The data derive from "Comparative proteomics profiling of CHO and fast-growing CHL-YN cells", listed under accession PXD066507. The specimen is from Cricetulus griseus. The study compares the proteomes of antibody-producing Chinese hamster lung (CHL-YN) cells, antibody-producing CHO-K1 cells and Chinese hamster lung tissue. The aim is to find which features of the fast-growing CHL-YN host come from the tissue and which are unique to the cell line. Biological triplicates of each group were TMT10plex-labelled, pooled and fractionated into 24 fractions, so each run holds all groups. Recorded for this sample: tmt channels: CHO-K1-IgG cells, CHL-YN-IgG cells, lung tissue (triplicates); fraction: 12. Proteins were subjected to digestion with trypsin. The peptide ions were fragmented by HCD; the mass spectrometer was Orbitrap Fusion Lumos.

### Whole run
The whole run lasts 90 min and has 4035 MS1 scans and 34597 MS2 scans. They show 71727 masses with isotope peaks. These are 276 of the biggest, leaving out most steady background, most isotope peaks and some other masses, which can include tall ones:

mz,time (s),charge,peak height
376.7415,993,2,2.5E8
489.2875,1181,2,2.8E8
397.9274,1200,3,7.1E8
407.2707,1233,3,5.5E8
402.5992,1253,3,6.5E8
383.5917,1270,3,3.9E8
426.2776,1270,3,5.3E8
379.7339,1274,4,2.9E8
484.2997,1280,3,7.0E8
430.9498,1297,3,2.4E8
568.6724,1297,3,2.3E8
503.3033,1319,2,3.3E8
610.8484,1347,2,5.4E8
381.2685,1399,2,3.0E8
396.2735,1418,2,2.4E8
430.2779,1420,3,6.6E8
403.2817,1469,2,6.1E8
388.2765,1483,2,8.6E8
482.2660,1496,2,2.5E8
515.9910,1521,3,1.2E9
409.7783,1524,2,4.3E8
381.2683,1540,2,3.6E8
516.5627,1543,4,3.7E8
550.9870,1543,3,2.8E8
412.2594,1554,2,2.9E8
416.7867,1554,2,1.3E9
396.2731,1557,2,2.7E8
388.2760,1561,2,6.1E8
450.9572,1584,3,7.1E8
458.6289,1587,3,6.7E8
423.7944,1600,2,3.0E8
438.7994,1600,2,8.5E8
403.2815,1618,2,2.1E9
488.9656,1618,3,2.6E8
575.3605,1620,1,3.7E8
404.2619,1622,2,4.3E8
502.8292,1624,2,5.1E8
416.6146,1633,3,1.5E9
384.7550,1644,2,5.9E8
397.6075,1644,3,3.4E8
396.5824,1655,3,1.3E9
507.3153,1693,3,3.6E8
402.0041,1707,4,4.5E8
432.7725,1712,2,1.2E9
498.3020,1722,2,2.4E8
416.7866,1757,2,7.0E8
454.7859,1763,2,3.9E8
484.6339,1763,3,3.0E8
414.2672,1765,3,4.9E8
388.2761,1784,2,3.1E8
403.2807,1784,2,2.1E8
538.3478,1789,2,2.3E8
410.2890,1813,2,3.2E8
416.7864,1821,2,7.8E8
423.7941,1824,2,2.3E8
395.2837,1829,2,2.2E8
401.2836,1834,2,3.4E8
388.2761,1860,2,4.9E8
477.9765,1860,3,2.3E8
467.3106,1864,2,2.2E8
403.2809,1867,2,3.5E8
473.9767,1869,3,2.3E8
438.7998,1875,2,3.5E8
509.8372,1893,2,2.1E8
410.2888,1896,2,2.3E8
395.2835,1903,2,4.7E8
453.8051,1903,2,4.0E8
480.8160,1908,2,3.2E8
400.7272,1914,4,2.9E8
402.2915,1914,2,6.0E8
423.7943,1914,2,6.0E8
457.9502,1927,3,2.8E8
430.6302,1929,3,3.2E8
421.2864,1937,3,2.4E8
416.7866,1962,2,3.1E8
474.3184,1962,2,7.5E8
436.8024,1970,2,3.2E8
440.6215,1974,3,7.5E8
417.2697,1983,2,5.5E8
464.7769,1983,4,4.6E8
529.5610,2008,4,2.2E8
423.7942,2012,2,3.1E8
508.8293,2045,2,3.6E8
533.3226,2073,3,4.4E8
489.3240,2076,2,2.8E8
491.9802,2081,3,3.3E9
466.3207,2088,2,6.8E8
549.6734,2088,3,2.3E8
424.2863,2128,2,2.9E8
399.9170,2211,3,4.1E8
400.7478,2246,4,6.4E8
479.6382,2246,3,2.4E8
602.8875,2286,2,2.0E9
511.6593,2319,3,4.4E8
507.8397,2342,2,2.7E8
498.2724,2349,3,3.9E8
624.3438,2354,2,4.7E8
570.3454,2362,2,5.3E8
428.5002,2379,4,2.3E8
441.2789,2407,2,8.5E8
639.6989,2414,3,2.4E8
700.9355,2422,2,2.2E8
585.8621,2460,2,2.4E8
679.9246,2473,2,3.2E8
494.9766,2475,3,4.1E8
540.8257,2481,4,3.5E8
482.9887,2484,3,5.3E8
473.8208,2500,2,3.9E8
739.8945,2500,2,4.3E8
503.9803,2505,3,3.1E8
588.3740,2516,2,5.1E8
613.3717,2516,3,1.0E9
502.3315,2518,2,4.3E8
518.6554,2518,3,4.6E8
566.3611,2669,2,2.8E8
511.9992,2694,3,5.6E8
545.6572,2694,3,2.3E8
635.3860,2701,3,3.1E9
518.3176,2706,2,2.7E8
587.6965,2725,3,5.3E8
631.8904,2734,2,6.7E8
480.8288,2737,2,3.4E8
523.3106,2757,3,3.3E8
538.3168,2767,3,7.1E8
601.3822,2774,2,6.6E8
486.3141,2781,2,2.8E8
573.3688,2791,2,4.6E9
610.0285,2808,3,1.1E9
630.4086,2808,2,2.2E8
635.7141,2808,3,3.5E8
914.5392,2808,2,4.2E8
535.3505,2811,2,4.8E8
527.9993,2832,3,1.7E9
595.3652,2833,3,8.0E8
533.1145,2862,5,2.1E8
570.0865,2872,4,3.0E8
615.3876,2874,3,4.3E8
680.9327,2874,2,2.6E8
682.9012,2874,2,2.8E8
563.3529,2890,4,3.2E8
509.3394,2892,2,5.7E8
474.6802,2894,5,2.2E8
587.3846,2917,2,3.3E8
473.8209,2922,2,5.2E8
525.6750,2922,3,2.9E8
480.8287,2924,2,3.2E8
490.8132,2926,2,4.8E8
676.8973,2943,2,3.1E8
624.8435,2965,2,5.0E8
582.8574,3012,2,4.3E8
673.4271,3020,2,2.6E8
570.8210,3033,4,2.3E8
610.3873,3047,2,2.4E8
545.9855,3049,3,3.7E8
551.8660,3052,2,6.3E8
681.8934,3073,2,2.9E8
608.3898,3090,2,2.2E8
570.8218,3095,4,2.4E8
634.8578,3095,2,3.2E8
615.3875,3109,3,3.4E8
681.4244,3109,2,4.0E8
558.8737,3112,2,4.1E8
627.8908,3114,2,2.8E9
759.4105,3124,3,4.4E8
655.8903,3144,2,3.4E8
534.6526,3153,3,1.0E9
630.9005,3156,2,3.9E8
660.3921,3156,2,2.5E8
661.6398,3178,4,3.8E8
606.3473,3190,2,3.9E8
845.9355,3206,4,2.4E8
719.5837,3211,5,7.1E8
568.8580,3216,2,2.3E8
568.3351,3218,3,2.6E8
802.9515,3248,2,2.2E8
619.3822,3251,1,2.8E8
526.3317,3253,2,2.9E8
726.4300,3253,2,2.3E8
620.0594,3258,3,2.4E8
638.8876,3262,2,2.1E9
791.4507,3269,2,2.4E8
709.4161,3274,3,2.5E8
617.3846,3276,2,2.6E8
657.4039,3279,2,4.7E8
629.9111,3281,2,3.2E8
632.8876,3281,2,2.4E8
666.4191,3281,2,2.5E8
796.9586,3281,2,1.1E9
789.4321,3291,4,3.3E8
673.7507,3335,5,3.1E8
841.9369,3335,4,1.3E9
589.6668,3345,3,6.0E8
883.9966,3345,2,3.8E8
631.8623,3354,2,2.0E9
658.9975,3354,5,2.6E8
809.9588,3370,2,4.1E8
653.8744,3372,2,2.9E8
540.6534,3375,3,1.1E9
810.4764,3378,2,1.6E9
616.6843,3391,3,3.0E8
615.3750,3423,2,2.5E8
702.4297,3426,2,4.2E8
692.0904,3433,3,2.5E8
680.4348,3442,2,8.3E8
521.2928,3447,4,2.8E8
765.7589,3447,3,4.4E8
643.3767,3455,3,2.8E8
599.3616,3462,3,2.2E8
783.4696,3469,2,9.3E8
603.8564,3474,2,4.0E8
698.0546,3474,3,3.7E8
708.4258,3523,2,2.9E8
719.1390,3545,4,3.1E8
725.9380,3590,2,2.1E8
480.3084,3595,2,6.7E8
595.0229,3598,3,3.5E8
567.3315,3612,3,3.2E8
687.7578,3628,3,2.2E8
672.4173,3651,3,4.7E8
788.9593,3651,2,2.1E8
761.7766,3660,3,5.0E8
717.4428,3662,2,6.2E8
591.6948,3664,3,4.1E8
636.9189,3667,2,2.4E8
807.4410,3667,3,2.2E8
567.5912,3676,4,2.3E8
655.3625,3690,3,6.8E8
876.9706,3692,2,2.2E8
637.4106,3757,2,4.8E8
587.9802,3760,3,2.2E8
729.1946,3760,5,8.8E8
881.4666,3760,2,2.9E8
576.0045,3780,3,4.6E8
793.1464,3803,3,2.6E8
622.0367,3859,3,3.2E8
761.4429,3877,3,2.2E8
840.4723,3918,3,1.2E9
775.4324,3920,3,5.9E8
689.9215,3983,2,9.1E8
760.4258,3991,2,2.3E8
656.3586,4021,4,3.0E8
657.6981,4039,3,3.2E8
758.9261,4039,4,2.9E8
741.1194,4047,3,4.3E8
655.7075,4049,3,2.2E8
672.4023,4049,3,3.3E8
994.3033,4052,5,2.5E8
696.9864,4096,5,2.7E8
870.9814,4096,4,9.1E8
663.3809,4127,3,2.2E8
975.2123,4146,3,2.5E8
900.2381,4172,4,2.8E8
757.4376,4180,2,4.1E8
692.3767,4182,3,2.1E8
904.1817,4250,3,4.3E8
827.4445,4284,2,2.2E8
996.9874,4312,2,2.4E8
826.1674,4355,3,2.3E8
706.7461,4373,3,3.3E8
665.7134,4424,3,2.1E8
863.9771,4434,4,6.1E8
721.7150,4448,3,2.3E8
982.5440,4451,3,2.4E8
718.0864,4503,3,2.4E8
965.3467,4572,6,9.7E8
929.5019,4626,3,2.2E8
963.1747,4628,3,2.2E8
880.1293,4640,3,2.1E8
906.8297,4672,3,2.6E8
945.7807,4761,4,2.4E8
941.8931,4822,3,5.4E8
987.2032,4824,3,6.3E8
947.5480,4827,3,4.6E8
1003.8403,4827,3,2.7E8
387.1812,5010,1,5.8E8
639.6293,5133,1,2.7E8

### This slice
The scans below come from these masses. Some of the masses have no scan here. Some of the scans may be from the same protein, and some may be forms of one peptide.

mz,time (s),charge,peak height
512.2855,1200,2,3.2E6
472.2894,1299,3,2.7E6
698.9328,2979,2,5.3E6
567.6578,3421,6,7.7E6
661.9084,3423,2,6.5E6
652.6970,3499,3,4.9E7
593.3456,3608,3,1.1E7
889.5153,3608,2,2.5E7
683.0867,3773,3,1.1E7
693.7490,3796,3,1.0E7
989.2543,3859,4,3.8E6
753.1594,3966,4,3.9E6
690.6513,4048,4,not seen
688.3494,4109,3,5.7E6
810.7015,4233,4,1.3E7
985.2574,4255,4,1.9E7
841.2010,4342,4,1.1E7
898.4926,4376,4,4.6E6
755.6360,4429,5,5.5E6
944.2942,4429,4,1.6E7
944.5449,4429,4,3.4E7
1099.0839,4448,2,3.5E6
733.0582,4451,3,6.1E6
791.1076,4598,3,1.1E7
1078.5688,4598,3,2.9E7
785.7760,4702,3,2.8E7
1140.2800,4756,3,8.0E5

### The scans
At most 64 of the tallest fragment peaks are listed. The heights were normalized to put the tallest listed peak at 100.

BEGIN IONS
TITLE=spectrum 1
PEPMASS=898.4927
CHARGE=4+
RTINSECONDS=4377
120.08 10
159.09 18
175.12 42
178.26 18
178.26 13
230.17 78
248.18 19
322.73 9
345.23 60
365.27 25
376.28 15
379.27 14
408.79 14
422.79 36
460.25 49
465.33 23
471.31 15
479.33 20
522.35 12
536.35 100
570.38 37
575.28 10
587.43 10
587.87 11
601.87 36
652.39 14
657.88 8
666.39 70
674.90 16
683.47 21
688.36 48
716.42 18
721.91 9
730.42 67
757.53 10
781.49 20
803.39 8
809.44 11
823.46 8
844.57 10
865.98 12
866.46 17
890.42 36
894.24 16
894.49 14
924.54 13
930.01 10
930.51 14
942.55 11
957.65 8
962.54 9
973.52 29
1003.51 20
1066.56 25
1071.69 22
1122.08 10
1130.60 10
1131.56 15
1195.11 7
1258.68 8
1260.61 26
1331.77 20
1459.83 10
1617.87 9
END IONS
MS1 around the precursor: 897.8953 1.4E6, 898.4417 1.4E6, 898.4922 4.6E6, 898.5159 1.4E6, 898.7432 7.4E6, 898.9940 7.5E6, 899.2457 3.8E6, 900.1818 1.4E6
Annotated peaks:
175.12: y1
345.23: y3
460.25: y4
575.28: y5
688.36: y6
803.39: y7
890.42: y8
1003.51: y9
1131.56: y10
1260.61: y11
1617.87: y12
809.44: y12++
865.98: y13++
930.01: y14++
973.52: y15++
1066.56: y16++
1130.60: y17++
1195.11: y18++
587.43: b1
322.73: b2++
757.53: b3
379.27: b3++
844.57: b4
422.79: b4++
957.65: b5
479.33: b5++
1071.69: b6
536.35: b6++
601.87: b7++
1331.77: b8
666.39: b8++
1459.83: b9
730.42: b9++
823.46: b10++
1122.08: y17-NH3++
657.88: b8-NH3++
721.91: b9-NH3++
894.24: precursor-NH3++++
159.09: imm. W
230.17: tag ion
894.49: precursor-NH3++++ isotope
930.51: y14++ isotope
Best match: (+229.16)-K(+229.16)GISLNMEQWSQLK(+229.16)EQISDIDDAVR
ID confidence: 0.99

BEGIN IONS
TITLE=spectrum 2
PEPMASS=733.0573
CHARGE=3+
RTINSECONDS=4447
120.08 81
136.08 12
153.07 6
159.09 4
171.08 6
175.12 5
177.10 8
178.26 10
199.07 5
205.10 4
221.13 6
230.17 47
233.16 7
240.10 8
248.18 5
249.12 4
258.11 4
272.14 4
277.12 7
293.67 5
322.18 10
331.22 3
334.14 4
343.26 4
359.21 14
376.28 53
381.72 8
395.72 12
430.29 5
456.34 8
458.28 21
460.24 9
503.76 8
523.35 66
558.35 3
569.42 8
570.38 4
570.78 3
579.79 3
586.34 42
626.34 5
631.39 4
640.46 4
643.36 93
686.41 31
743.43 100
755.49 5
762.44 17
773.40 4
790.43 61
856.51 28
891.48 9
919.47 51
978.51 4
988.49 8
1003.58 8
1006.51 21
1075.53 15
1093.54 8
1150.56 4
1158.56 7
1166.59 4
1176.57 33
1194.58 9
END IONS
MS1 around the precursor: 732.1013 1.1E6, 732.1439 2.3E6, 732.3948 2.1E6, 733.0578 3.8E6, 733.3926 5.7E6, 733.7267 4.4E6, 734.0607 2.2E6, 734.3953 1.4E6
Annotated peaks:
376.28: y1
523.35: y2
686.41: y3
743.43: y4
856.51: y5
1003.58: y6
359.21: b1
458.28: b2
586.34: b3
643.36: b4
790.43: b5
919.47: b6
1006.51: b7
1093.54: b8
1194.58: b9
626.34: b4-NH3
773.40: b5-NH3
988.49: b7-H2O
1075.53: b8-H2O
1176.57: b9-H2O
331.22: a1
430.29: a2
558.35: a3
762.44: a5
891.48: a6
978.51: a7
1166.59: a9
177.10: int. GF-CO
205.10: int. GF
221.13: int. TF-CO
249.12: int. TF
277.12: int. FE
334.14: int. GFE
120.08: imm. F
136.08: imm. Y
230.17: tag ion
Best match: (+229.16)-EVQGFESSTFLGYFK(+229.16)
ID confidence: 0.99

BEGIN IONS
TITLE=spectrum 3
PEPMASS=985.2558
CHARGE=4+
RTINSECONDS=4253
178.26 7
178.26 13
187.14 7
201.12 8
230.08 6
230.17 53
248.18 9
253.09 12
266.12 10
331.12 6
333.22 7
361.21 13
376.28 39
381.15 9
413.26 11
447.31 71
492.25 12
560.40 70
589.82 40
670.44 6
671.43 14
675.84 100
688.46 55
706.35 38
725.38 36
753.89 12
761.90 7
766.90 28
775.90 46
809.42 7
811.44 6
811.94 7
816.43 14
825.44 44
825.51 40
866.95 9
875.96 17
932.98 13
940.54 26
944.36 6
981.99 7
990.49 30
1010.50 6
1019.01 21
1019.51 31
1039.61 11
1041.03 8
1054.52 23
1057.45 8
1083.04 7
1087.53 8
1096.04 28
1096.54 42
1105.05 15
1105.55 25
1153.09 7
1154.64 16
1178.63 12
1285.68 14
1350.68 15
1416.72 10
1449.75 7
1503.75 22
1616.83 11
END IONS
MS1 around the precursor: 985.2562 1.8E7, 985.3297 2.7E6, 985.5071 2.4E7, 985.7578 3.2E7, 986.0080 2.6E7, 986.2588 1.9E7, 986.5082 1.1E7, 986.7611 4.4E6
Annotated peaks:
376.28: y1
447.31: y2
560.40: y3
688.46: y4
825.51: y5
413.26: y5++
940.54: y6
1039.61: y7
1154.64: y8
1285.68: y9
1416.72: y10
1503.75: y11
1616.83: y12
361.21: b1
492.25: b2
706.35: b4
1178.63: b6
589.82: b6++
1350.68: b8
675.84: b8++
1449.75: b9
725.38: b9++
775.90: b10++
825.44: b11++
875.96: b12++
932.98: b13++
990.49: b14++
1019.01: b15++
1054.52: b16++
1105.05: b17++
670.44: y4-H2O
671.43: y4-NH3
766.90: b10-H2O++
816.43: b11-H2O++
866.95: b12-H2O++
981.99: b14-NH3++
1010.50: b15-NH3++
1096.04: b17-H2O++
1096.54: b17-NH3++
1153.09: b18-NH3++
333.22: a1
201.12: int. VT
230.08: int. ND
253.09: int. DH
266.12: int. HQ
331.12: int. TND
381.15: int. DHQ
230.17: tag ion
1019.51: b15++ isotope
1105.55: b17++ isotope
Best match: (+229.16)-MMVDK(+229.16)DGDVTVTNDGATILSMMDVDHQIAK(+229.16)
ID confidence: 0.99

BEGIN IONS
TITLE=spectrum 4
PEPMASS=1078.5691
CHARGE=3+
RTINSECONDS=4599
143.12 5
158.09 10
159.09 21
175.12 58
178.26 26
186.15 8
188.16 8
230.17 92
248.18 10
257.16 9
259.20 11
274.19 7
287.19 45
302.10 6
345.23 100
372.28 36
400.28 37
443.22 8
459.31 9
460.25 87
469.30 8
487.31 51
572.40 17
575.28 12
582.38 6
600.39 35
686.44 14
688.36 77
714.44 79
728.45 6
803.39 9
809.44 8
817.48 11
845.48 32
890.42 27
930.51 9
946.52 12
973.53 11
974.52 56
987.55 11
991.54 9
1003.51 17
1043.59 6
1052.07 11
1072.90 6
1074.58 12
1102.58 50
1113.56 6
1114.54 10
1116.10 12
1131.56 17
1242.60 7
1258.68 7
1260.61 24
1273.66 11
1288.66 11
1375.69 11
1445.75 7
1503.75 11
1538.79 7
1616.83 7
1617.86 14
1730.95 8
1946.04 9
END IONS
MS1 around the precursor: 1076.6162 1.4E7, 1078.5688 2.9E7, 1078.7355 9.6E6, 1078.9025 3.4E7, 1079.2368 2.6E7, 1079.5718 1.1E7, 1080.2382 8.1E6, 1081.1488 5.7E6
Relative to scan 1, this peptide measures about 357.26 Da lighter. The peaks in common include scan 1's y7, y8, y9, y10, y11, y12, y12++ and y15++. Moved by the same mass: that scan's b3 to 400.28 (b2 here), b4 to 487.31 (b3 here), b5 to 600.39 (b4 here), b6 to 714.44 (b5 here), b8 to 974.52 (b7 here).
Annotated peaks:
175.12: y1
274.19: y2
345.23: y3
460.25: y4
575.28: y5
688.36: y6
803.39: y7
890.42: y8
1003.51: y9
1131.56: y10
1260.61: y11
1617.86: y12
809.44: y12++
1730.95: y13
1946.04: y15
973.53: y15++
287.19: b1
400.28: b2
487.31: b3
600.39: b4
714.44: b5
845.48: b6
974.52: b7
1102.58: b8
1288.66: b9
1375.69: b10
1503.75: b11
1616.83: b12
987.55: b13++
1052.07: b14++
1116.10: b15++
1273.66: b18++
158.09: y1-NH3
257.16: y2-NH3
443.22: y4-NH3
1113.56: y10-H2O
1114.54: y10-NH3
1242.60: y11-H2O
469.30: b3-H2O
582.38: b4-H2O
259.20: a1
372.28: a2
459.31: a3
572.40: a4
686.44: a5
817.48: a6
946.52: a7
1074.58: a8
1072.90: precursor-NH3+++
302.10: int. DDA
728.45: int. QLK(+229.16)E
159.09: imm. W
230.17: tag ion
Best match: (+229.16)-GISLNMEQWSQLK(+229.16)EQISDIDDAVR
ID confidence: 0.99

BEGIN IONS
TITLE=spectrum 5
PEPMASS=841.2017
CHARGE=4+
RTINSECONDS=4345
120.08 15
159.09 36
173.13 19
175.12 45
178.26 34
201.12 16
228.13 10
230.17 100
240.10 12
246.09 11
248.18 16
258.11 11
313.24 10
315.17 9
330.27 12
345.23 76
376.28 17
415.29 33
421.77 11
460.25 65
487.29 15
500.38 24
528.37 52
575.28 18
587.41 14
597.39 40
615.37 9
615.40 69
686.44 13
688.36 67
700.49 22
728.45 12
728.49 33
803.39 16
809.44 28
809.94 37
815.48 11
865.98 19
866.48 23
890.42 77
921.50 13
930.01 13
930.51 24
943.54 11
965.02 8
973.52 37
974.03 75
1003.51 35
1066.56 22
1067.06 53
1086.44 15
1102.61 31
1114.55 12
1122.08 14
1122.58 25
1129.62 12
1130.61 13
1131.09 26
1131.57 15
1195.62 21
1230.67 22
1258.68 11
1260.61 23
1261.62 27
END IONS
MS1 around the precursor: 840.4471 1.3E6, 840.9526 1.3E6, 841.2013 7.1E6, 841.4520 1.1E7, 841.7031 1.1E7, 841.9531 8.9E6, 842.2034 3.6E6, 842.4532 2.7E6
Relative to scan 1, the neutral mass is about 229.16 Da lighter. Shared peaks include that scan's y9, y10, y11, y12++, y13++, y14++, y15++ and y16++. Moved by the same mass, divided by the ion's charge: scan 1's b3 to 528.37, b4 to 615.40, b5 to 728.49, b6++ to 421.77, b7++ to 487.29.
Annotated peaks:
175.12: y1
345.23: y3
460.25: y4
575.28: y5
688.36: y6
803.39: y7
890.42: y8
1003.51: y9
1131.57: y10
1260.61: y11
809.44: y12++
865.98: y13++
930.01: y14++
973.52: y15++
1066.56: y16++
415.29: b2
528.37: b3
615.40: b4
728.49: b5
421.77: b6++
487.29: b7++
1102.61: b8
1230.67: b9
1114.55: y10-NH3
921.50: y14-NH3++
965.02: y15-NH3++
1122.08: y17-NH3++
597.39: b4-H2O
330.27: a1
500.38: a3
587.41: a4
700.49: a5
173.13: int. IS-CO
201.12: int. IS
228.13: int. LN
240.10: int. EQ-H2O
246.09: int. NM
258.11: int. EQ
315.17: int. SLN
615.37: int. K(+229.16)EQ
686.44: int. SQLK(+229.16)
728.45: int. QLK(+229.16)E
159.09: imm. W
230.17: tag ion
809.94: y12++ isotope
866.48: y13++ isotope
930.51: y14++ isotope
974.03: y15++ isotope
1067.06: y16++ isotope
1122.58: y17-NH3++ isotope
1261.62: y11 isotope
Best match: K(+229.16)GISLNMEQWSQLK(+229.16)EQISDIDDAVR
ID confidence: 0.98

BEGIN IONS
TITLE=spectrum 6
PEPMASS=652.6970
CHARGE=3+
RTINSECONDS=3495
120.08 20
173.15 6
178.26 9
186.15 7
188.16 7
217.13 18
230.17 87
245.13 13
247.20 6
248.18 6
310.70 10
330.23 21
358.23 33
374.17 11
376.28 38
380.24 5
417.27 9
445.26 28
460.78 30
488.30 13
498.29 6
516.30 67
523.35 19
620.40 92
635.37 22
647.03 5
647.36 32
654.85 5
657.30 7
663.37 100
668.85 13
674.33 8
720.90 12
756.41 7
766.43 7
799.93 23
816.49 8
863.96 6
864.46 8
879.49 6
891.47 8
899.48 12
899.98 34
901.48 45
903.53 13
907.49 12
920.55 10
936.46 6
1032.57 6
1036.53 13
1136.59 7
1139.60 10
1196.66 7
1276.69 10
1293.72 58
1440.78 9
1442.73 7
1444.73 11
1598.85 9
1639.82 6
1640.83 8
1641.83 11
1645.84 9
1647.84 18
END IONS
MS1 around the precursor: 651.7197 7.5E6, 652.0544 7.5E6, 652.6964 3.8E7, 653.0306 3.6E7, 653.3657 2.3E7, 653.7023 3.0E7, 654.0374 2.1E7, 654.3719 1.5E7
Annotated peaks:
376.28: y1
523.35: y2
620.40: y3
310.70: y3++
417.27: y5++
920.55: y6
460.78: y6++
1196.66: y8
1293.72: y9
647.36: y9++
1440.78: y10
720.90: y10++
756.41: y11++
1598.85: y12
799.93: y12++
358.23: b1
445.26: b2
516.30: b3
663.37: b4
907.49: b6
1036.53: b7
668.85: b10++
380.24: y4-NH3++
816.49: y5-NH3
903.53: y6-NH3
1032.57: y7-NH3
1276.69: y9-NH3
498.29: b3-H2O
330.23: a1
488.30: a3
635.37: a4
879.49: a6
647.03: precursor-NH3+++
217.13: int. FP-CO
245.13: int. FP
374.17: int. PFE
674.33: int. PFESGR
120.08: imm. F
230.17: tag ion
Best match: (+229.16)-QSAFPFESGRPFK(+229.16)
ID confidence: 0.99

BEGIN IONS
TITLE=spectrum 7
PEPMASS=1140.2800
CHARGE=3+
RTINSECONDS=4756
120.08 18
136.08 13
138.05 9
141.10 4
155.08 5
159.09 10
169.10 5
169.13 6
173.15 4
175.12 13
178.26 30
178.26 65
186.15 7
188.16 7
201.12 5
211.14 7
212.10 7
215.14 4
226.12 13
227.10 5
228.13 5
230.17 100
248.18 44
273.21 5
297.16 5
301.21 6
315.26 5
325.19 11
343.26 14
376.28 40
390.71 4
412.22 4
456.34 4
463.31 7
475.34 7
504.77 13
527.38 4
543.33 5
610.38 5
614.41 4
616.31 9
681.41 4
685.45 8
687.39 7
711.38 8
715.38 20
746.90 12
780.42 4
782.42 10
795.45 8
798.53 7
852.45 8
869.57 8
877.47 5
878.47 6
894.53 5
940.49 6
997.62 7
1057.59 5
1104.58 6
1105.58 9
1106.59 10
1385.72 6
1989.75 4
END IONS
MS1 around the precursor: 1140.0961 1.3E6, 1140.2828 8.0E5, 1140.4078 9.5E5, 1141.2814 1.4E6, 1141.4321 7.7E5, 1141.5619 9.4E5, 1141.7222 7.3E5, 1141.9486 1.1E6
Annotated peaks:
376.28: y1
463.31: y2
610.38: y3
681.41: y4
795.45: y5
894.53: y6
1057.59: y7
1385.72: y10
343.26: b1
456.34: b2
527.38: b3
614.41: b4
685.45: b5
798.53: b6
869.57: b7
997.62: b8
852.45: b16-NH3++
315.26: a1
120.08: imm. F
136.08: imm. Y
230.17: tag ion
Best match: (+229.16)-ILASALAQHNGDAAASLTVAEQYVNAFSK(+229.16)
ID confidence: 0.99

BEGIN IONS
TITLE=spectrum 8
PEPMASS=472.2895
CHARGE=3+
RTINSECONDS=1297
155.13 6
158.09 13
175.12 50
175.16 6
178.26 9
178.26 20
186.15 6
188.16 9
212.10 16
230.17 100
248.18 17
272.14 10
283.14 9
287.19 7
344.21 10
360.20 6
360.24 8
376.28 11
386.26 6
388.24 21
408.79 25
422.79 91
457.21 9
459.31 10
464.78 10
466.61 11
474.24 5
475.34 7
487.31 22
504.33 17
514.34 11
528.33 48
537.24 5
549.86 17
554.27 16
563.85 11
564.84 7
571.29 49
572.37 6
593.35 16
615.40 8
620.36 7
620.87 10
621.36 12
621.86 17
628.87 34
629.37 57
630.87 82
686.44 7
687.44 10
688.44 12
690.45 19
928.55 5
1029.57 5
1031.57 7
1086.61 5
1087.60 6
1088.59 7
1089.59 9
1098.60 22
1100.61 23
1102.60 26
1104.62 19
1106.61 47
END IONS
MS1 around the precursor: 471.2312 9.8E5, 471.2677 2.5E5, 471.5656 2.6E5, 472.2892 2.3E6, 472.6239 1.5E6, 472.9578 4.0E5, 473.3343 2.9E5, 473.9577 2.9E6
Annotated peaks:
175.12: y1
360.20: y3
474.24: y4
571.29: y5
928.55: y6
464.78: y6++
564.84: y8++
287.19: b1
388.24: b2
487.31: b3
422.79: b4++
528.33: b6++
563.85: b7++
620.87: b8++
158.09: y1-NH3
272.14: y2-NH3
457.21: y4-NH3
554.27: y5-NH3
360.24: a2
459.31: a3
466.61: precursor-NH3+++
283.14: int. PNA
230.17: tag ion
Best match: (+229.16)-GTVK(+229.16)PNANR
ID confidence: 0.99

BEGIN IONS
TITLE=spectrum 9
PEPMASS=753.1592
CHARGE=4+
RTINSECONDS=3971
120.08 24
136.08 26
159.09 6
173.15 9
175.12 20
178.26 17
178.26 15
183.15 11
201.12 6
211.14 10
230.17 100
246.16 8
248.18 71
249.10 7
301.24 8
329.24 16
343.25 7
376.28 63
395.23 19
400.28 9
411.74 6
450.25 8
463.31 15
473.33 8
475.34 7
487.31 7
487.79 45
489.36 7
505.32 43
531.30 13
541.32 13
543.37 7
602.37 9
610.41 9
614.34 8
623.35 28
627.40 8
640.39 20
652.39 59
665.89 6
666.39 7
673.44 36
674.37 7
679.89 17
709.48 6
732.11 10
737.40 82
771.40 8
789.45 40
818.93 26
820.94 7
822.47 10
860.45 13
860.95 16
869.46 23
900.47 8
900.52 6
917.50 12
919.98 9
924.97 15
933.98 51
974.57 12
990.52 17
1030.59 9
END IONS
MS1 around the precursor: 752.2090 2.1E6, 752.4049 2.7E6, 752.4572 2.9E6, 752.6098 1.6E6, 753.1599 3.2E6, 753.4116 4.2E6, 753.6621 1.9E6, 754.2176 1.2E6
Annotated peaks:
376.28: y1
505.32: y2
652.39: y3
789.45: y4
395.23: y4++
917.50: y5
1030.59: y6
974.57: b5
487.79: b5++
531.30: b6++
623.35: b8++
679.89: b9++
737.40: b10++
818.93: b11++
869.46: b12++
933.98: b13++
990.52: b14++
487.31: y2-H2O
900.47: y5-NH3
450.25: y5-H2O++
614.34: b8-H2O++
860.45: b12-H2O++
924.97: b13-H2O++
201.12: int. SI
120.08: imm. F
136.08: imm. Y
230.17: tag ion
860.95: b12-H2O++ isotope
Best match: (+229.16)-SQK(+229.16)GDSPSIDYTELLQHFEK(+229.16)
ID confidence: 0.99

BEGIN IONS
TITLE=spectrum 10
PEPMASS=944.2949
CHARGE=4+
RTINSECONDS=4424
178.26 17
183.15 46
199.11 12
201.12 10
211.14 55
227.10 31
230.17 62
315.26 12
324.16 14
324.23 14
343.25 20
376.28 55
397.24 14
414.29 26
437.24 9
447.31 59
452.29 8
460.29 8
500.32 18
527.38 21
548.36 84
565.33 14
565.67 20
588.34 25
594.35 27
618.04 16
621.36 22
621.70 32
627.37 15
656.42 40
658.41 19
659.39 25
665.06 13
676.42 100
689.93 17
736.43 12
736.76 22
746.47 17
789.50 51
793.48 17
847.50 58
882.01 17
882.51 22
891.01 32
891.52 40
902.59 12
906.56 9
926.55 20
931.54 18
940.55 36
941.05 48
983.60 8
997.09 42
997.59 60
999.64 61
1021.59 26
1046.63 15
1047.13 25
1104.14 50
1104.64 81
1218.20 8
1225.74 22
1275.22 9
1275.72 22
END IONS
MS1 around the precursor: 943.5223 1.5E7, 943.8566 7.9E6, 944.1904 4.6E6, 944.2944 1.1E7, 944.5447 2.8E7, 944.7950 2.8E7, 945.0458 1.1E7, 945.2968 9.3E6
Annotated peaks:
376.28: y1
447.31: y2
548.36: y3
676.42: y4
789.50: y5
902.59: y6
999.64: y7
500.32: y7++
1225.74: y9
343.25: b1
414.29: b2
527.38: b3
656.42: b4
793.48: b5
397.24: b5++
906.56: b6
1021.59: b7
689.93: b8++
460.29: b8+++
746.47: b9++
847.50: b11++
565.33: b11+++
891.01: b12++
594.35: b12+++
940.55: b13++
627.37: b13+++
997.09: b14++
665.06: b14+++
1046.63: b15++
1104.14: b16++
736.43: b16+++
1275.22: b19++
658.41: y4-H2O
659.39: y4-NH3
882.01: b12-H2O++
931.54: b13-H2O++
315.26: a1
183.15: int. PL-CO
199.11: int. PE-CO
201.12: int. IS
211.14: int. PL
227.10: int. PE
324.16: int. PEP
324.23: int. PLI
437.24: int. PEPL
452.29: int. PLIQ
230.17: tag ion
565.67: b11+++ isotope
736.76: b16+++ isotope
882.51: b12-H2O++ isotope
891.52: b12++ isotope
941.05: b13++ isotope
997.59: b14++ isotope
1047.13: b15++ isotope
1104.64: b16++ isotope
1275.72: b19++ isotope
Best match: (+229.16)-IAIEHLDK(+229.16)ISDSVLVDINDPEPLIQTAK(+229.16)
ID confidence: 0.99

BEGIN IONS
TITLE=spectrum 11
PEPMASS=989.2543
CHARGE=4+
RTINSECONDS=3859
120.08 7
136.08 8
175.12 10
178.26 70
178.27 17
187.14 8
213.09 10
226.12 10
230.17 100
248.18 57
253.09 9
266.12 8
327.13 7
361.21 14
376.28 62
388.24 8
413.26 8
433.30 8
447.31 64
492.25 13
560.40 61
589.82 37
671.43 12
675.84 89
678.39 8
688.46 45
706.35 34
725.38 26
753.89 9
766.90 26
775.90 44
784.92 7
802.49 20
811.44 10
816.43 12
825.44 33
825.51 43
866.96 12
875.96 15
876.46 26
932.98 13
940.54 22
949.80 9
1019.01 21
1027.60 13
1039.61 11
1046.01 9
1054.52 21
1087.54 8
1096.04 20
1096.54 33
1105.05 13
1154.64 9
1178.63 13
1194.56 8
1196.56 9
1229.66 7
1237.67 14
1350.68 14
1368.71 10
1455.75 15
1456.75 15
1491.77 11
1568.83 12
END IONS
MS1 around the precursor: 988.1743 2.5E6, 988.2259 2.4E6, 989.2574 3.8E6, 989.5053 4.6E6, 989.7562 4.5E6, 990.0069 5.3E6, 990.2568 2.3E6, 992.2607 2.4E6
Relative to scan 3, this peptide measures about 15.99 Da heavier. The peaks in common include that scan's y2, y3, y4, y5, y5++, y6, y7 and y8.
Annotated peaks:
376.28: y1
447.31: y2
560.40: y3
688.46: y4
825.51: y5
413.26: y5++
940.54: y6
1039.61: y7
1154.64: y8
361.21: b1
492.25: b2
706.35: b4
1178.63: b6
589.82: b6++
1350.68: b8
675.84: b8++
725.38: b9++
775.90: b10++
825.44: b11++
875.96: b12++
932.98: b13++
1019.01: b15++
1054.52: b16++
1105.05: b17++
671.43: y4-NH3
1237.67: y9-CH4SO
1368.71: y10-CH4SO
1455.75: y11-CH4SO
1568.83: y12-CH4SO
766.90: b10-H2O++
816.43: b11-H2O++
866.96: b12-H2O++
1046.01: b16-NH3++
1096.04: b17-H2O++
1096.54: b17-NH3++
253.09: int. DH
266.12: int. HQ
230.17: tag ion
876.46: b12++ isotope
1456.75: y11-CH4SO isotope
Best match: (+229.16)-MMVDK(+229.16)DGDVTVTNDGATILSMM(+15.99)DVDHQIAK(+229.16)
ID confidence: 0.50
Runners-up: (+229.16)-MMVDK(+229.16)DGDVTVTNDGATILSM(+15.99)MDVDHQIAK(+229.16) (0.45)
Positional isomers that this scan does not fully resolve.

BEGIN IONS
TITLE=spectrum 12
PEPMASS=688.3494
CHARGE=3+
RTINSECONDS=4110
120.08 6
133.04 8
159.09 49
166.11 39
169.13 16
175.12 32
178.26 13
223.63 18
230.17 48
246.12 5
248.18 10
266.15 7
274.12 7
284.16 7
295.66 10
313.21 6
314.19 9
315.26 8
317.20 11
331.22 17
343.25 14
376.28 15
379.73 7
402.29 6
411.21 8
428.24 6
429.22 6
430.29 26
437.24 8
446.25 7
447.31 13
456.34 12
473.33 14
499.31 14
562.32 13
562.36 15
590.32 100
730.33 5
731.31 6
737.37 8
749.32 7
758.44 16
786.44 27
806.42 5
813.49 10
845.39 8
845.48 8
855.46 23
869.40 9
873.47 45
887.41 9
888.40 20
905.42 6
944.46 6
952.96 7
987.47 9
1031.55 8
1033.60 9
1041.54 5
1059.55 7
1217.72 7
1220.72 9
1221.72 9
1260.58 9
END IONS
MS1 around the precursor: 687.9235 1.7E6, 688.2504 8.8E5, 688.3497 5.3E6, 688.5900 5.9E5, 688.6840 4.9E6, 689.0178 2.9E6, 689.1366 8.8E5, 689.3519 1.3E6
Annotated peaks:
175.12: y1
331.22: y2
166.11: y2++
446.25: y3
223.63: y3++
905.42: y7
737.37: y12++
317.20: b1
430.29: b2
590.32: b3
786.44: b5
873.47: b6
1059.55: b7
313.21: y2-H2O
314.19: y2-NH3
428.24: y3-H2O
429.22: y3-NH3
730.33: y5-NH3
887.41: y7-H2O
888.40: y7-NH3
987.47: y8-NH3
1260.58: y10-NH3
855.46: b6-H2O
1041.54: b7-H2O
402.29: a2
562.32: a3
758.44: a5
845.48: a6
1031.55: a7
266.15: int. PVS-H2O
274.12: int. LC(+57.02)
284.16: int. PVS
133.04: imm. C(cam)
159.09: imm. W
230.17: tag ion
Best match: (+229.16)-SLC(+57.02)PVSWVSAWDDRR
ID confidence: 0.99

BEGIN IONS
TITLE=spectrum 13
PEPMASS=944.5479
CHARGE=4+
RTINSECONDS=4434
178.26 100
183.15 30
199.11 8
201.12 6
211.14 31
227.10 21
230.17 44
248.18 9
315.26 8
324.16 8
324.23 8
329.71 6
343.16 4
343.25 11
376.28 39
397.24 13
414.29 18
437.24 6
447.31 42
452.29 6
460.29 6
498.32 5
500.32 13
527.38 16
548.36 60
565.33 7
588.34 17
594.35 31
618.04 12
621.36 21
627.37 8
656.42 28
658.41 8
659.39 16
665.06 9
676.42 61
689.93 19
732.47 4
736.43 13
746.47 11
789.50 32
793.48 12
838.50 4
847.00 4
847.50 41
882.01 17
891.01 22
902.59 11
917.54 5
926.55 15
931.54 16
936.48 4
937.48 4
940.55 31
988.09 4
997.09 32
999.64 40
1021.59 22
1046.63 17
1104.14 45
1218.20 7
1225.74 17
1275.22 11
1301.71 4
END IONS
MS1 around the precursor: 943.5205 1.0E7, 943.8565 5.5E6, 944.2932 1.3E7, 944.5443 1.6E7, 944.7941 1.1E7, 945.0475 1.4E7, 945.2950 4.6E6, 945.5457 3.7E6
Annotated peaks:
376.28: y1
447.31: y2
548.36: y3
676.42: y4
789.50: y5
902.59: y6
999.64: y7
500.32: y7++
1225.74: y9
343.25: b1
414.29: b2
527.38: b3
656.42: b4
793.48: b5
397.24: b5++
1021.59: b7
689.93: b8++
460.29: b8+++
746.47: b9++
847.50: b11++
565.33: b11+++
891.01: b12++
594.35: b12+++
940.55: b13++
627.37: b13+++
997.09: b14++
665.06: b14+++
1046.63: b15++
1104.14: b16++
736.43: b16+++
1275.22: b19++
658.41: y4-H2O
659.39: y4-NH3
329.71: y4-H2O++
838.50: b11-H2O++
882.01: b12-H2O++
931.54: b13-H2O++
988.09: b14-H2O++
315.26: a1
183.15: int. PL-CO
199.11: int. PE-CO
201.12: int. IS
211.14: int. PL
227.10: int. PE
324.16: int. PEP
324.23: int. PLI
343.16: int. DIN
437.24: int. PEPL
452.29: int. PLIQ
230.17: tag ion
Best match: (+229.16)-IAIEHLDK(+229.16)ISDSVLVDINDPEPLIQTAK(+229.16) with an M+1 precursor
ID confidence: 0.98

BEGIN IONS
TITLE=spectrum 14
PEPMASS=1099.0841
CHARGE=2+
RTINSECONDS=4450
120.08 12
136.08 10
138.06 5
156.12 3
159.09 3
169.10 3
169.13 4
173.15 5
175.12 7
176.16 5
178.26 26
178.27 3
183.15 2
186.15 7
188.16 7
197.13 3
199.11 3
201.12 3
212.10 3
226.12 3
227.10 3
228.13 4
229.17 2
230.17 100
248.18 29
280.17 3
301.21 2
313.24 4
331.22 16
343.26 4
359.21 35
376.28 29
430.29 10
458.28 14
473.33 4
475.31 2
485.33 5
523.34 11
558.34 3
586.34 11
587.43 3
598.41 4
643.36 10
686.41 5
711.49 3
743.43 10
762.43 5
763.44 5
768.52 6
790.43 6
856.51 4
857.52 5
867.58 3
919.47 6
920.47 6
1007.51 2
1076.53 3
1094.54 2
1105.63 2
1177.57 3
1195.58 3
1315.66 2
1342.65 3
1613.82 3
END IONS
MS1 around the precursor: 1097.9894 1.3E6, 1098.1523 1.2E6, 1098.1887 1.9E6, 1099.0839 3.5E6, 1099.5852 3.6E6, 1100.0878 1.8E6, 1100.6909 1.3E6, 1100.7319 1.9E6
Same neutral mass as scan 2, at another charge and at about the same time. The peaks in common include that scan's b4, b5, b6, y1, y2, y3, y4 and y5.
Annotated peaks:
376.28: y1
523.34: y2
686.41: y3
743.43: y4
856.51: y5
359.21: b1
458.28: b2
586.34: b3
643.36: b4
790.43: b5
919.47: b6
331.22: a1
430.29: a2
558.34: a3
762.43: a5
120.08: imm. F
136.08: imm. Y
230.17: tag ion
920.47: b6 isotope
Best match: (+229.16)-EVQGFESSTFLGYFK(+229.16)
ID confidence: 0.99

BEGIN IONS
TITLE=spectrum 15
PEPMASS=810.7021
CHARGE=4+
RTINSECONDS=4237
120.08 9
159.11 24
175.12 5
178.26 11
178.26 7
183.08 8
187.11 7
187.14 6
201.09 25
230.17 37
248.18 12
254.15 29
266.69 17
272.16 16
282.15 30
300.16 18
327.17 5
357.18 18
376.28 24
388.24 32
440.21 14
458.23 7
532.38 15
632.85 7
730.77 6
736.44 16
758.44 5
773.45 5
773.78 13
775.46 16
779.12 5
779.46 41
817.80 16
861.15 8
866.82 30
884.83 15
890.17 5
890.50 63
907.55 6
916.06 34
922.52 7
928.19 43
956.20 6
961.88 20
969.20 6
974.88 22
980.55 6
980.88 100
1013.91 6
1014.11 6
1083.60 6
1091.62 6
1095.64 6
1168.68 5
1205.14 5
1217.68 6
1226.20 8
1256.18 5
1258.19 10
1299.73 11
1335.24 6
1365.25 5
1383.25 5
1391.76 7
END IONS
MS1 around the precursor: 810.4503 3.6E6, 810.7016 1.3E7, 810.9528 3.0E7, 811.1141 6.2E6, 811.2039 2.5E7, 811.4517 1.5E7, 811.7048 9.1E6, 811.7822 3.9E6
Annotated peaks:
376.28: y1
532.38: y2
266.69: y2++
775.46: y4
388.24: y4++
916.06: y11++
736.44: y14+++
1168.68: y15++
779.46: y15+++
1226.20: y16++
817.80: y16+++
1299.73: y17++
866.82: y17+++
1335.24: y18++
928.19: y19+++
961.88: y20+++
980.88: y21+++
1013.91: y22+++
201.09: b2
300.16: b3
357.18: b4
458.23: b5
758.44: y4-NH3
907.55: y11-NH3++
1014.11: y13-NH3++
1095.64: y14-NH3++
1217.68: y16-NH3++
183.08: b2-H2O
282.15: b3-H2O
440.21: b5-H2O
272.16: a3
159.11: int. SV-CO
187.11: int. SV
120.08: imm. F
230.17: tag ion
Best match: (+42.01)-ASVGTLAFDEYGRPFLIIK(+229.16)DQDRK(+229.16)
ID confidence: 0.99

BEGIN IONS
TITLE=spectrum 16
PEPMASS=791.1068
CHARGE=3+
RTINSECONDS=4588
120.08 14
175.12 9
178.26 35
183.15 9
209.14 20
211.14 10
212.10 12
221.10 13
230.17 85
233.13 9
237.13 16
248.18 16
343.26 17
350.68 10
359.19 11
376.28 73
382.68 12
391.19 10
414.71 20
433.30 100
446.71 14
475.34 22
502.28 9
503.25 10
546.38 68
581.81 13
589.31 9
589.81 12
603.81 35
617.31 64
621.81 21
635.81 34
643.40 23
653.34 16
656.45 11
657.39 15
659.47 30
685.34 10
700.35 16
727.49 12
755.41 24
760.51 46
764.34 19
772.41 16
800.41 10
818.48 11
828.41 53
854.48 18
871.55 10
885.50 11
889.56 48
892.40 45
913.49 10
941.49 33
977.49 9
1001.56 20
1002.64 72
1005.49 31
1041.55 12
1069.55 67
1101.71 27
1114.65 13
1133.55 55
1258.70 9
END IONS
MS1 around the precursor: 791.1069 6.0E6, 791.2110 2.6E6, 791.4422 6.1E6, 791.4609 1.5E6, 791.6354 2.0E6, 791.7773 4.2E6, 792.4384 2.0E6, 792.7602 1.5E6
Annotated peaks:
376.28: y1
433.30: y2
546.38: y3
659.47: y4
760.51: y5
889.56: y6
1002.64: y7
1101.71: y8
502.28: b3
617.31: b4
764.34: b5
892.40: b6
1005.49: b7
1133.55: b8
635.81: b9++
685.34: b10++
871.55: y6-H2O
700.35: b5-CH4SO
828.41: b6-CH4SO
941.49: b7-CH4SO
1069.55: b8-CH4SO
589.31: a4
977.49: a7
209.14: int. HV-CO
237.13: int. HV
230.17: tag ion
Best match: (+229.16)-GTNDM(+15.99)QLQHVIETLIGK(+229.16)
ID confidence: 0.99

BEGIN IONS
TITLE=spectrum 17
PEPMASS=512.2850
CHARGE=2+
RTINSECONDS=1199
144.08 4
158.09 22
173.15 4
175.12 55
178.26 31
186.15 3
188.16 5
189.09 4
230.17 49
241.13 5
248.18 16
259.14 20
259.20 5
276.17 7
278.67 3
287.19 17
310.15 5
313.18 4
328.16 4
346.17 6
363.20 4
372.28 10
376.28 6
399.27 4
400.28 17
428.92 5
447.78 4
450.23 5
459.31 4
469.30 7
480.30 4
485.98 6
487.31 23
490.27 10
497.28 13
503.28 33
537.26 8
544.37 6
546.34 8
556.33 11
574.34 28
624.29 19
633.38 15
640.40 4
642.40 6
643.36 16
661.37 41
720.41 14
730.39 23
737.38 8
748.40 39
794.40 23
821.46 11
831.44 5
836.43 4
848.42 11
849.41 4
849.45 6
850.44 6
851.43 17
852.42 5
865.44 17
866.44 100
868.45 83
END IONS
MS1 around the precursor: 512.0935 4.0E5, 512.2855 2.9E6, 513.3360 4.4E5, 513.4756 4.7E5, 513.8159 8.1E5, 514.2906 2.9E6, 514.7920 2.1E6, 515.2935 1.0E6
Annotated peaks:
175.12: y1
276.17: y2
363.20: y3
450.23: y4
537.26: y5
624.29: y6
737.38: y7
287.19: b1
400.28: b2
487.31: b3
574.34: b4
661.37: b5
748.40: b6
849.45: b7
158.09: y1-NH3
259.14: y2-NH3
346.17: y3-NH3
469.30: b3-H2O
556.33: b4-H2O
643.36: b5-H2O
730.39: b6-H2O
831.44: b7-H2O
259.20: a1
372.28: a2
459.31: a3
546.34: a4
633.38: a5
720.41: a6
821.46: a7
503.28: precursor-H2O++
189.09: int. ST
230.17: tag ion
Best match: (+229.16)-GLSSSSTR
ID confidence: 0.99

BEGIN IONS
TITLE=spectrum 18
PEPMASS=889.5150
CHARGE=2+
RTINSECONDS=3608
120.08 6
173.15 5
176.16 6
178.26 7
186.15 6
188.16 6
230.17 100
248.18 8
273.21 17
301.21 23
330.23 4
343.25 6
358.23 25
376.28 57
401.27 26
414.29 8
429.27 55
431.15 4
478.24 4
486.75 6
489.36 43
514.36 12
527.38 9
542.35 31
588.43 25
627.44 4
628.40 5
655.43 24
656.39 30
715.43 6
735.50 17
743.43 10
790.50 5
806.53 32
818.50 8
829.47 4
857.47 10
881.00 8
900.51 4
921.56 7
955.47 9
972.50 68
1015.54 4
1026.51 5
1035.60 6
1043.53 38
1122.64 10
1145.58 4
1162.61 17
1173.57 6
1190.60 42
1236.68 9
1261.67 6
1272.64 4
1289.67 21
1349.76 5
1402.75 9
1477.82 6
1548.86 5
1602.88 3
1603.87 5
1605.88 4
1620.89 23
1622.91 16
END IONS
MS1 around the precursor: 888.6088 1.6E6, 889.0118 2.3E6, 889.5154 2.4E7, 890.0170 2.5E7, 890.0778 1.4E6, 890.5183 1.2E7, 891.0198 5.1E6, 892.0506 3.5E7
Annotated peaks:
376.28: y1
489.36: y2
588.43: y3
735.50: y4
806.53: y5
921.56: y6
1035.60: y7
1122.64: y8
1236.68: y9
1349.76: y10
1477.82: y12
301.21: b1
358.23: b2
429.27: b3
542.35: b4
656.39: b5
743.43: b6
857.47: b7
972.50: b8
1043.53: b9
1190.60: b10
1289.67: b11
1402.75: b12
955.47: b8-NH3
1026.51: b9-NH3
1173.57: b10-NH3
1272.64: b11-NH3
273.21: a1
330.23: a2
401.27: a3
514.36: a4
628.40: a5
715.43: a6
829.47: a7
1015.54: a9
1162.61: a10
1261.67: a11
881.00: precursor-NH3++
431.15: int. NSND
120.08: imm. F
230.17: tag ion
Best match: (+229.16)-AGALNSNDAFVLK(+229.16)
ID confidence: 0.99

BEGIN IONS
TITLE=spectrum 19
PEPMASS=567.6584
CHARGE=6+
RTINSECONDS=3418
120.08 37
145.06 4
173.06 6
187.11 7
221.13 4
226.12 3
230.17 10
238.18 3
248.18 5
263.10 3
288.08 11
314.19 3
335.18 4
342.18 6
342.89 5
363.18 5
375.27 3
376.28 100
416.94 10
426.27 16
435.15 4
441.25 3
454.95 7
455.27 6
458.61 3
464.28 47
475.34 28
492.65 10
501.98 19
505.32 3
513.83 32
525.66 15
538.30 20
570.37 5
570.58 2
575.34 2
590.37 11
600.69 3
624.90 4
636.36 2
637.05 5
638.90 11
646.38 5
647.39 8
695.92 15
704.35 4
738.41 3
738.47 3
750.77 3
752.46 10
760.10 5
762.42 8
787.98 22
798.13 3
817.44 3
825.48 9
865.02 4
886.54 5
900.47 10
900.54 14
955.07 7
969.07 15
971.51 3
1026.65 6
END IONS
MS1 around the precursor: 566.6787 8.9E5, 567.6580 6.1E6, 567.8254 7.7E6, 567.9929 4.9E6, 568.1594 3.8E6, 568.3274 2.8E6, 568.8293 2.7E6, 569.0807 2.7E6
Annotated peaks: no assignments
Best match: no peptide assigned

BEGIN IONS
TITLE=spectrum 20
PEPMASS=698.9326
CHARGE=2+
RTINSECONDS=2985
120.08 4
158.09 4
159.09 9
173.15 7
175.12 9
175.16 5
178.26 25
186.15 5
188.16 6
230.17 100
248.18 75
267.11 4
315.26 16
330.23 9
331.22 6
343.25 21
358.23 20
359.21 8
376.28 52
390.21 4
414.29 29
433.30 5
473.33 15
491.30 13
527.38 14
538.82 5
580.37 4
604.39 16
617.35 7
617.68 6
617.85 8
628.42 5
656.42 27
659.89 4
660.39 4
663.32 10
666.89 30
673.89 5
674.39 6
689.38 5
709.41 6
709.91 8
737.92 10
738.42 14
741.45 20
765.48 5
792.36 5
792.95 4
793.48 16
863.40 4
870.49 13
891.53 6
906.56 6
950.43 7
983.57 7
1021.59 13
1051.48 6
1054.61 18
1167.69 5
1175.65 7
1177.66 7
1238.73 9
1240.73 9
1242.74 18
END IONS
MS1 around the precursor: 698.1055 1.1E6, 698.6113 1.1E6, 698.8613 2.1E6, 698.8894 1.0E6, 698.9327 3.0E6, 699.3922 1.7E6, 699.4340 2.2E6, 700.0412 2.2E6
Relative to scan 10, the neutral mass is about 2377.30 Da lighter. The peaks in common include that scan's b1, b2, b3, b4, b5, b6, b7 and y1.
Annotated peaks:
376.28: y1
491.30: y2
604.39: y3
741.45: y4
870.49: y5
983.57: y6
1054.61: y7
343.25: b1
414.29: b2
527.38: b3
656.42: b4
793.48: b5
906.56: b6
1021.59: b7
315.26: a1
628.42: a4
765.48: a5
230.17: tag ion
Best match: (+229.16)-IAIEHLDK(+229.16)
ID confidence: 0.99

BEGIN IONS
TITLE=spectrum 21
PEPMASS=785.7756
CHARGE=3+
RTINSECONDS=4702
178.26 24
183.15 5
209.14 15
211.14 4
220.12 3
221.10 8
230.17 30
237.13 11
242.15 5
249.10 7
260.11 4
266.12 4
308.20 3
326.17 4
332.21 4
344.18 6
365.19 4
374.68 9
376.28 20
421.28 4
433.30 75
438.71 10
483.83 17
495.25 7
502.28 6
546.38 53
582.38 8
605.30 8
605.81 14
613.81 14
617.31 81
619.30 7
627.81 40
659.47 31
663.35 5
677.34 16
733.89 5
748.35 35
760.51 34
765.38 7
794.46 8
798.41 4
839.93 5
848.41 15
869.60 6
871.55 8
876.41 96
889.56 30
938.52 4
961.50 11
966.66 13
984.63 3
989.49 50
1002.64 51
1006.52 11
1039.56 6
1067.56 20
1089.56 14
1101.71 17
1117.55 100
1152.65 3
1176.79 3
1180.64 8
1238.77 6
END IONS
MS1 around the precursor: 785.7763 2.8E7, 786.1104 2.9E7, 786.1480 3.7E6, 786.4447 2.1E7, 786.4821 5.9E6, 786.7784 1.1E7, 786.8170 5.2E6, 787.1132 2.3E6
Compared with scan 16, the neutral mass is about 15.99 Da lighter. The peaks in common include scan 16's y1, y2, y3, y4, y5, y6, y7 and y8. Shifted by that mass, divided by the ion's charge: scan 16's b5 to 748.35, b6 to 876.41, b7 to 989.49, b8 to 1117.55, b9++ to 627.81.
Annotated peaks:
376.28: y1
433.30: y2
546.38: y3
659.47: y4
760.51: y5
889.56: y6
1002.64: y7
1101.71: y8
1238.77: y9
502.28: b3
617.31: b4
748.35: b5
876.41: b6
989.49: b7
1117.55: b8
627.81: b9++
677.34: b10++
733.89: b11++
798.41: b12++
871.55: y6-H2O
984.63: y7-H2O
619.30: b9-NH3++
839.93: b13-H2O++
848.41: a6
961.50: a7
1089.56: a8
209.14: int. HV-CO
237.13: int. HV
242.15: int. QL
260.11: int. MQ
266.12: int. QH
326.17: int. IET-H2O
344.18: int. IET
365.19: int. QHV
230.17: tag ion
Best match: (+229.16)-GTNDMQLQHVIETLIGK(+229.16)
ID confidence: 0.99

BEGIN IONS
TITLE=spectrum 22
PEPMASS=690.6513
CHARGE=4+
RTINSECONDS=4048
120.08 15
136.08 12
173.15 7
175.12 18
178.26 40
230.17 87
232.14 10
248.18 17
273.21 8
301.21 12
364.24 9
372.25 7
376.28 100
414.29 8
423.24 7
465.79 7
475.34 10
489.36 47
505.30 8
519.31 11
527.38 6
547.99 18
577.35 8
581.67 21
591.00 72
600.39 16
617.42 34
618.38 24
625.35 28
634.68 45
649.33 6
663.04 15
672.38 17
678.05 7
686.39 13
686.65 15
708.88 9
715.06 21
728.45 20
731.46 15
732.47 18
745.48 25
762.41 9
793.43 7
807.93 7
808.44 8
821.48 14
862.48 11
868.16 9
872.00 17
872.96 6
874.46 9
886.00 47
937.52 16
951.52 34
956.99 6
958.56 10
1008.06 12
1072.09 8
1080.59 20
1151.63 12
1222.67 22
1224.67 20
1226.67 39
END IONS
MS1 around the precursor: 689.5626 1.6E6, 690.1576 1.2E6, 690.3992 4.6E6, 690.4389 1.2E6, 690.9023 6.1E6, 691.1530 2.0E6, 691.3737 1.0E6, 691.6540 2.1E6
Annotated peaks:
376.28: y1
489.36: y2
617.42: y3
745.48: y4
821.48: b7++
547.99: b7+++
886.00: b8++
591.00: b8+++
951.52: b9++
634.68: b9+++
1008.06: b10++
672.38: b10+++
1072.09: b11++
715.06: b11+++
600.39: y3-NH3
728.45: y4-NH3
686.39: precursor-NH3++++
120.08: imm. F
136.08: imm. Y
230.17: tag ion
686.65: precursor-NH3++++ isotope
Best match: (+229.16)-YEK(+229.16)EK(+229.16)FEEMIQQIK(+229.16)
ID confidence: 0.99
Probably mixed in: (+229.16)-AAFVLPEFTR/2 at m/z 690.40, with y1 175.12, b2 372.25, y3 423.24, b3 519.31, b4 618.38, y5 649.33, b5 731.46, y6 762.41

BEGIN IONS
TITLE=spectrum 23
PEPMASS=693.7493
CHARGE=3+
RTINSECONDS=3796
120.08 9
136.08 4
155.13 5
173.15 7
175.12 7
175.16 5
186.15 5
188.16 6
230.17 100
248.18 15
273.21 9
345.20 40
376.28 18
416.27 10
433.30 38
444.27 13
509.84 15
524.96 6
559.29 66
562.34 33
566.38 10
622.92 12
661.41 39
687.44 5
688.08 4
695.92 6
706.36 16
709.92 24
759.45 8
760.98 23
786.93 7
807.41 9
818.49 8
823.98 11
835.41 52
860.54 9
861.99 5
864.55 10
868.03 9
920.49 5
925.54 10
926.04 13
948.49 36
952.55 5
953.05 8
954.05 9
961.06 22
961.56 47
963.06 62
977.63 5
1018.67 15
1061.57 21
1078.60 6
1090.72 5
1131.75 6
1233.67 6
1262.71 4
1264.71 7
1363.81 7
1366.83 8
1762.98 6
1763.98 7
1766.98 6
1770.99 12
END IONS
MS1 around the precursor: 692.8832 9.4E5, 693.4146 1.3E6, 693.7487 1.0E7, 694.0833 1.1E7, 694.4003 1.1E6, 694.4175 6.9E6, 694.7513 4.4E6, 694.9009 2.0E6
Annotated peaks:
376.28: y1
433.30: y2
562.34: y3
661.41: y4
1018.67: y5
509.84: y5++
1131.75: y6
566.38: y6++
622.92: y7++
687.44: y8++
760.98: y9++
818.49: y10++
868.03: y11++
345.20: b1
444.27: b2
559.29: b3
706.36: b4
835.41: b5
948.49: b6
1061.57: b7
709.92: b8++
759.45: b9++
823.98: b10++
416.27: a2
807.41: a5
920.49: a6
688.08: precursor-NH3+++
120.08: imm. F
230.17: tag ion
Best match: (+229.16)-DVDFELIK(+229.16)VEGK(+229.16)
ID confidence: 0.99

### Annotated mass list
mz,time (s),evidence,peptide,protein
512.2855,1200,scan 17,(+229.16)-GLSSSSTR,Raph1
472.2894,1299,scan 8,(+229.16)-GTVK(+229.16)PNANR,Lgals3
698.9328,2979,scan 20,(+229.16)-IAIEHLDK(+229.16),Cct5
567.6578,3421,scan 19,unknown,-
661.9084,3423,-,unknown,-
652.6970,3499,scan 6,(+229.16)-QSAFPFESGRPFK(+229.16),Lgals3
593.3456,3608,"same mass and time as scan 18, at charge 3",(+229.16)-AGALNSNDAFVLK(+229.16),Gelsolin (A0A061HXN7)
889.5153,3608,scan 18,(+229.16)-AGALNSNDAFVLK(+229.16),Gelsolin (A0A061HXN7)
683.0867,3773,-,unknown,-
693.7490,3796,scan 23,(+229.16)-DVDFELIK(+229.16)VEGK(+229.16),Cct5
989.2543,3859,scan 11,(+229.16)-MMVDK(+229.16)DGDVTVTNDGATILSMM(+15.99)DVDHQIAK(+229.16) (site uncertain),Cct5
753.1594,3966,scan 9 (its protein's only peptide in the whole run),(+229.16)-SQK(+229.16)GDSPSIDYTELLQHFEK(+229.16),Protein VAC14 homolog (G3HAF8) (rests on one peptide)
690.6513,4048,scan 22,(+229.16)-YEK(+229.16)EK(+229.16)FEEMIQQIK(+229.16),Cct5
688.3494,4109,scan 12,(+229.16)-SLC(+57.02)PVSWVSAWDDRR,Cytochrome c oxidase subunit (A0A8C2QIW9)
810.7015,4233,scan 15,(+42.01)-ASVGTLAFDEYGRPFLIIK(+229.16)DQDRK(+229.16),Cct5
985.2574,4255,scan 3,(+229.16)-MMVDK(+229.16)DGDVTVTNDGATILSMMDVDHQIAK(+229.16),Cct5
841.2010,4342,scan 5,K(+229.16)GISLNMEQWSQLK(+229.16)EQISDIDDAVR,Sub1
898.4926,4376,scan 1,(+229.16)-K(+229.16)GISLNMEQWSQLK(+229.16)EQISDIDDAVR,Sub1
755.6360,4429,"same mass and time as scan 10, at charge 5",(+229.16)-IAIEHLDK(+229.16)ISDSVLVDINDPEPLIQTAK(+229.16),Cct5
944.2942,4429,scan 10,(+229.16)-IAIEHLDK(+229.16)ISDSVLVDINDPEPLIQTAK(+229.16),Cct5
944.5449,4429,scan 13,(+229.16)-IAIEHLDK(+229.16)ISDSVLVDINDPEPLIQTAK(+229.16) with an M+1 precursor,Cct5
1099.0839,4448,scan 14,(+229.16)-EVQGFESSTFLGYFK(+229.16),Gelsolin (A0A061HXN7)
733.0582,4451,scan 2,(+229.16)-EVQGFESSTFLGYFK(+229.16),Gelsolin (A0A061HXN7)
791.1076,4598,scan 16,(+229.16)-GTNDM(+15.99)QLQHVIETLIGK(+229.16),Cct5
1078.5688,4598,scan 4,(+229.16)-GISLNMEQWSQLK(+229.16)EQISDIDDAVR,Sub1
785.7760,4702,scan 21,(+229.16)-GTNDMQLQHVIETLIGK(+229.16),Cct5
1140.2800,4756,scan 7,(+229.16)-ILASALAQHNGDAAASLTVAEQYVNAFSK(+229.16),Stoml2

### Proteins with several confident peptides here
- Scans 1, 4 and 5: 2 peptides of Activated RNA polymerase II transcriptional coactivator p15 (Sub1, A0A8C2LFM7). These scans cover residues 101-125 of its 127 residues.
- Scans 2, 14 and 18: 2 peptides of Gelsolin (H671_6g15713, A0A061HXN7). These scans cover residues 144-158 and 581-593 of its 778 residues.
- Scans 3, 10, 11, 13, 15, 16, 20, 21, 22 and 23: 7 peptides of T-complex protein 1 subunit epsilon (Cct5, G3H7K5). These scans cover residues 2-25, 60-89, 143-170, 203-214, 280-293 and 497-513 of its 541 residues.
- Scans 6 and 8: 2 peptides of Galectin (Lgals3, A0A8C2MX39). These scans cover residues 147-155 and 198-210 of its 261 residues.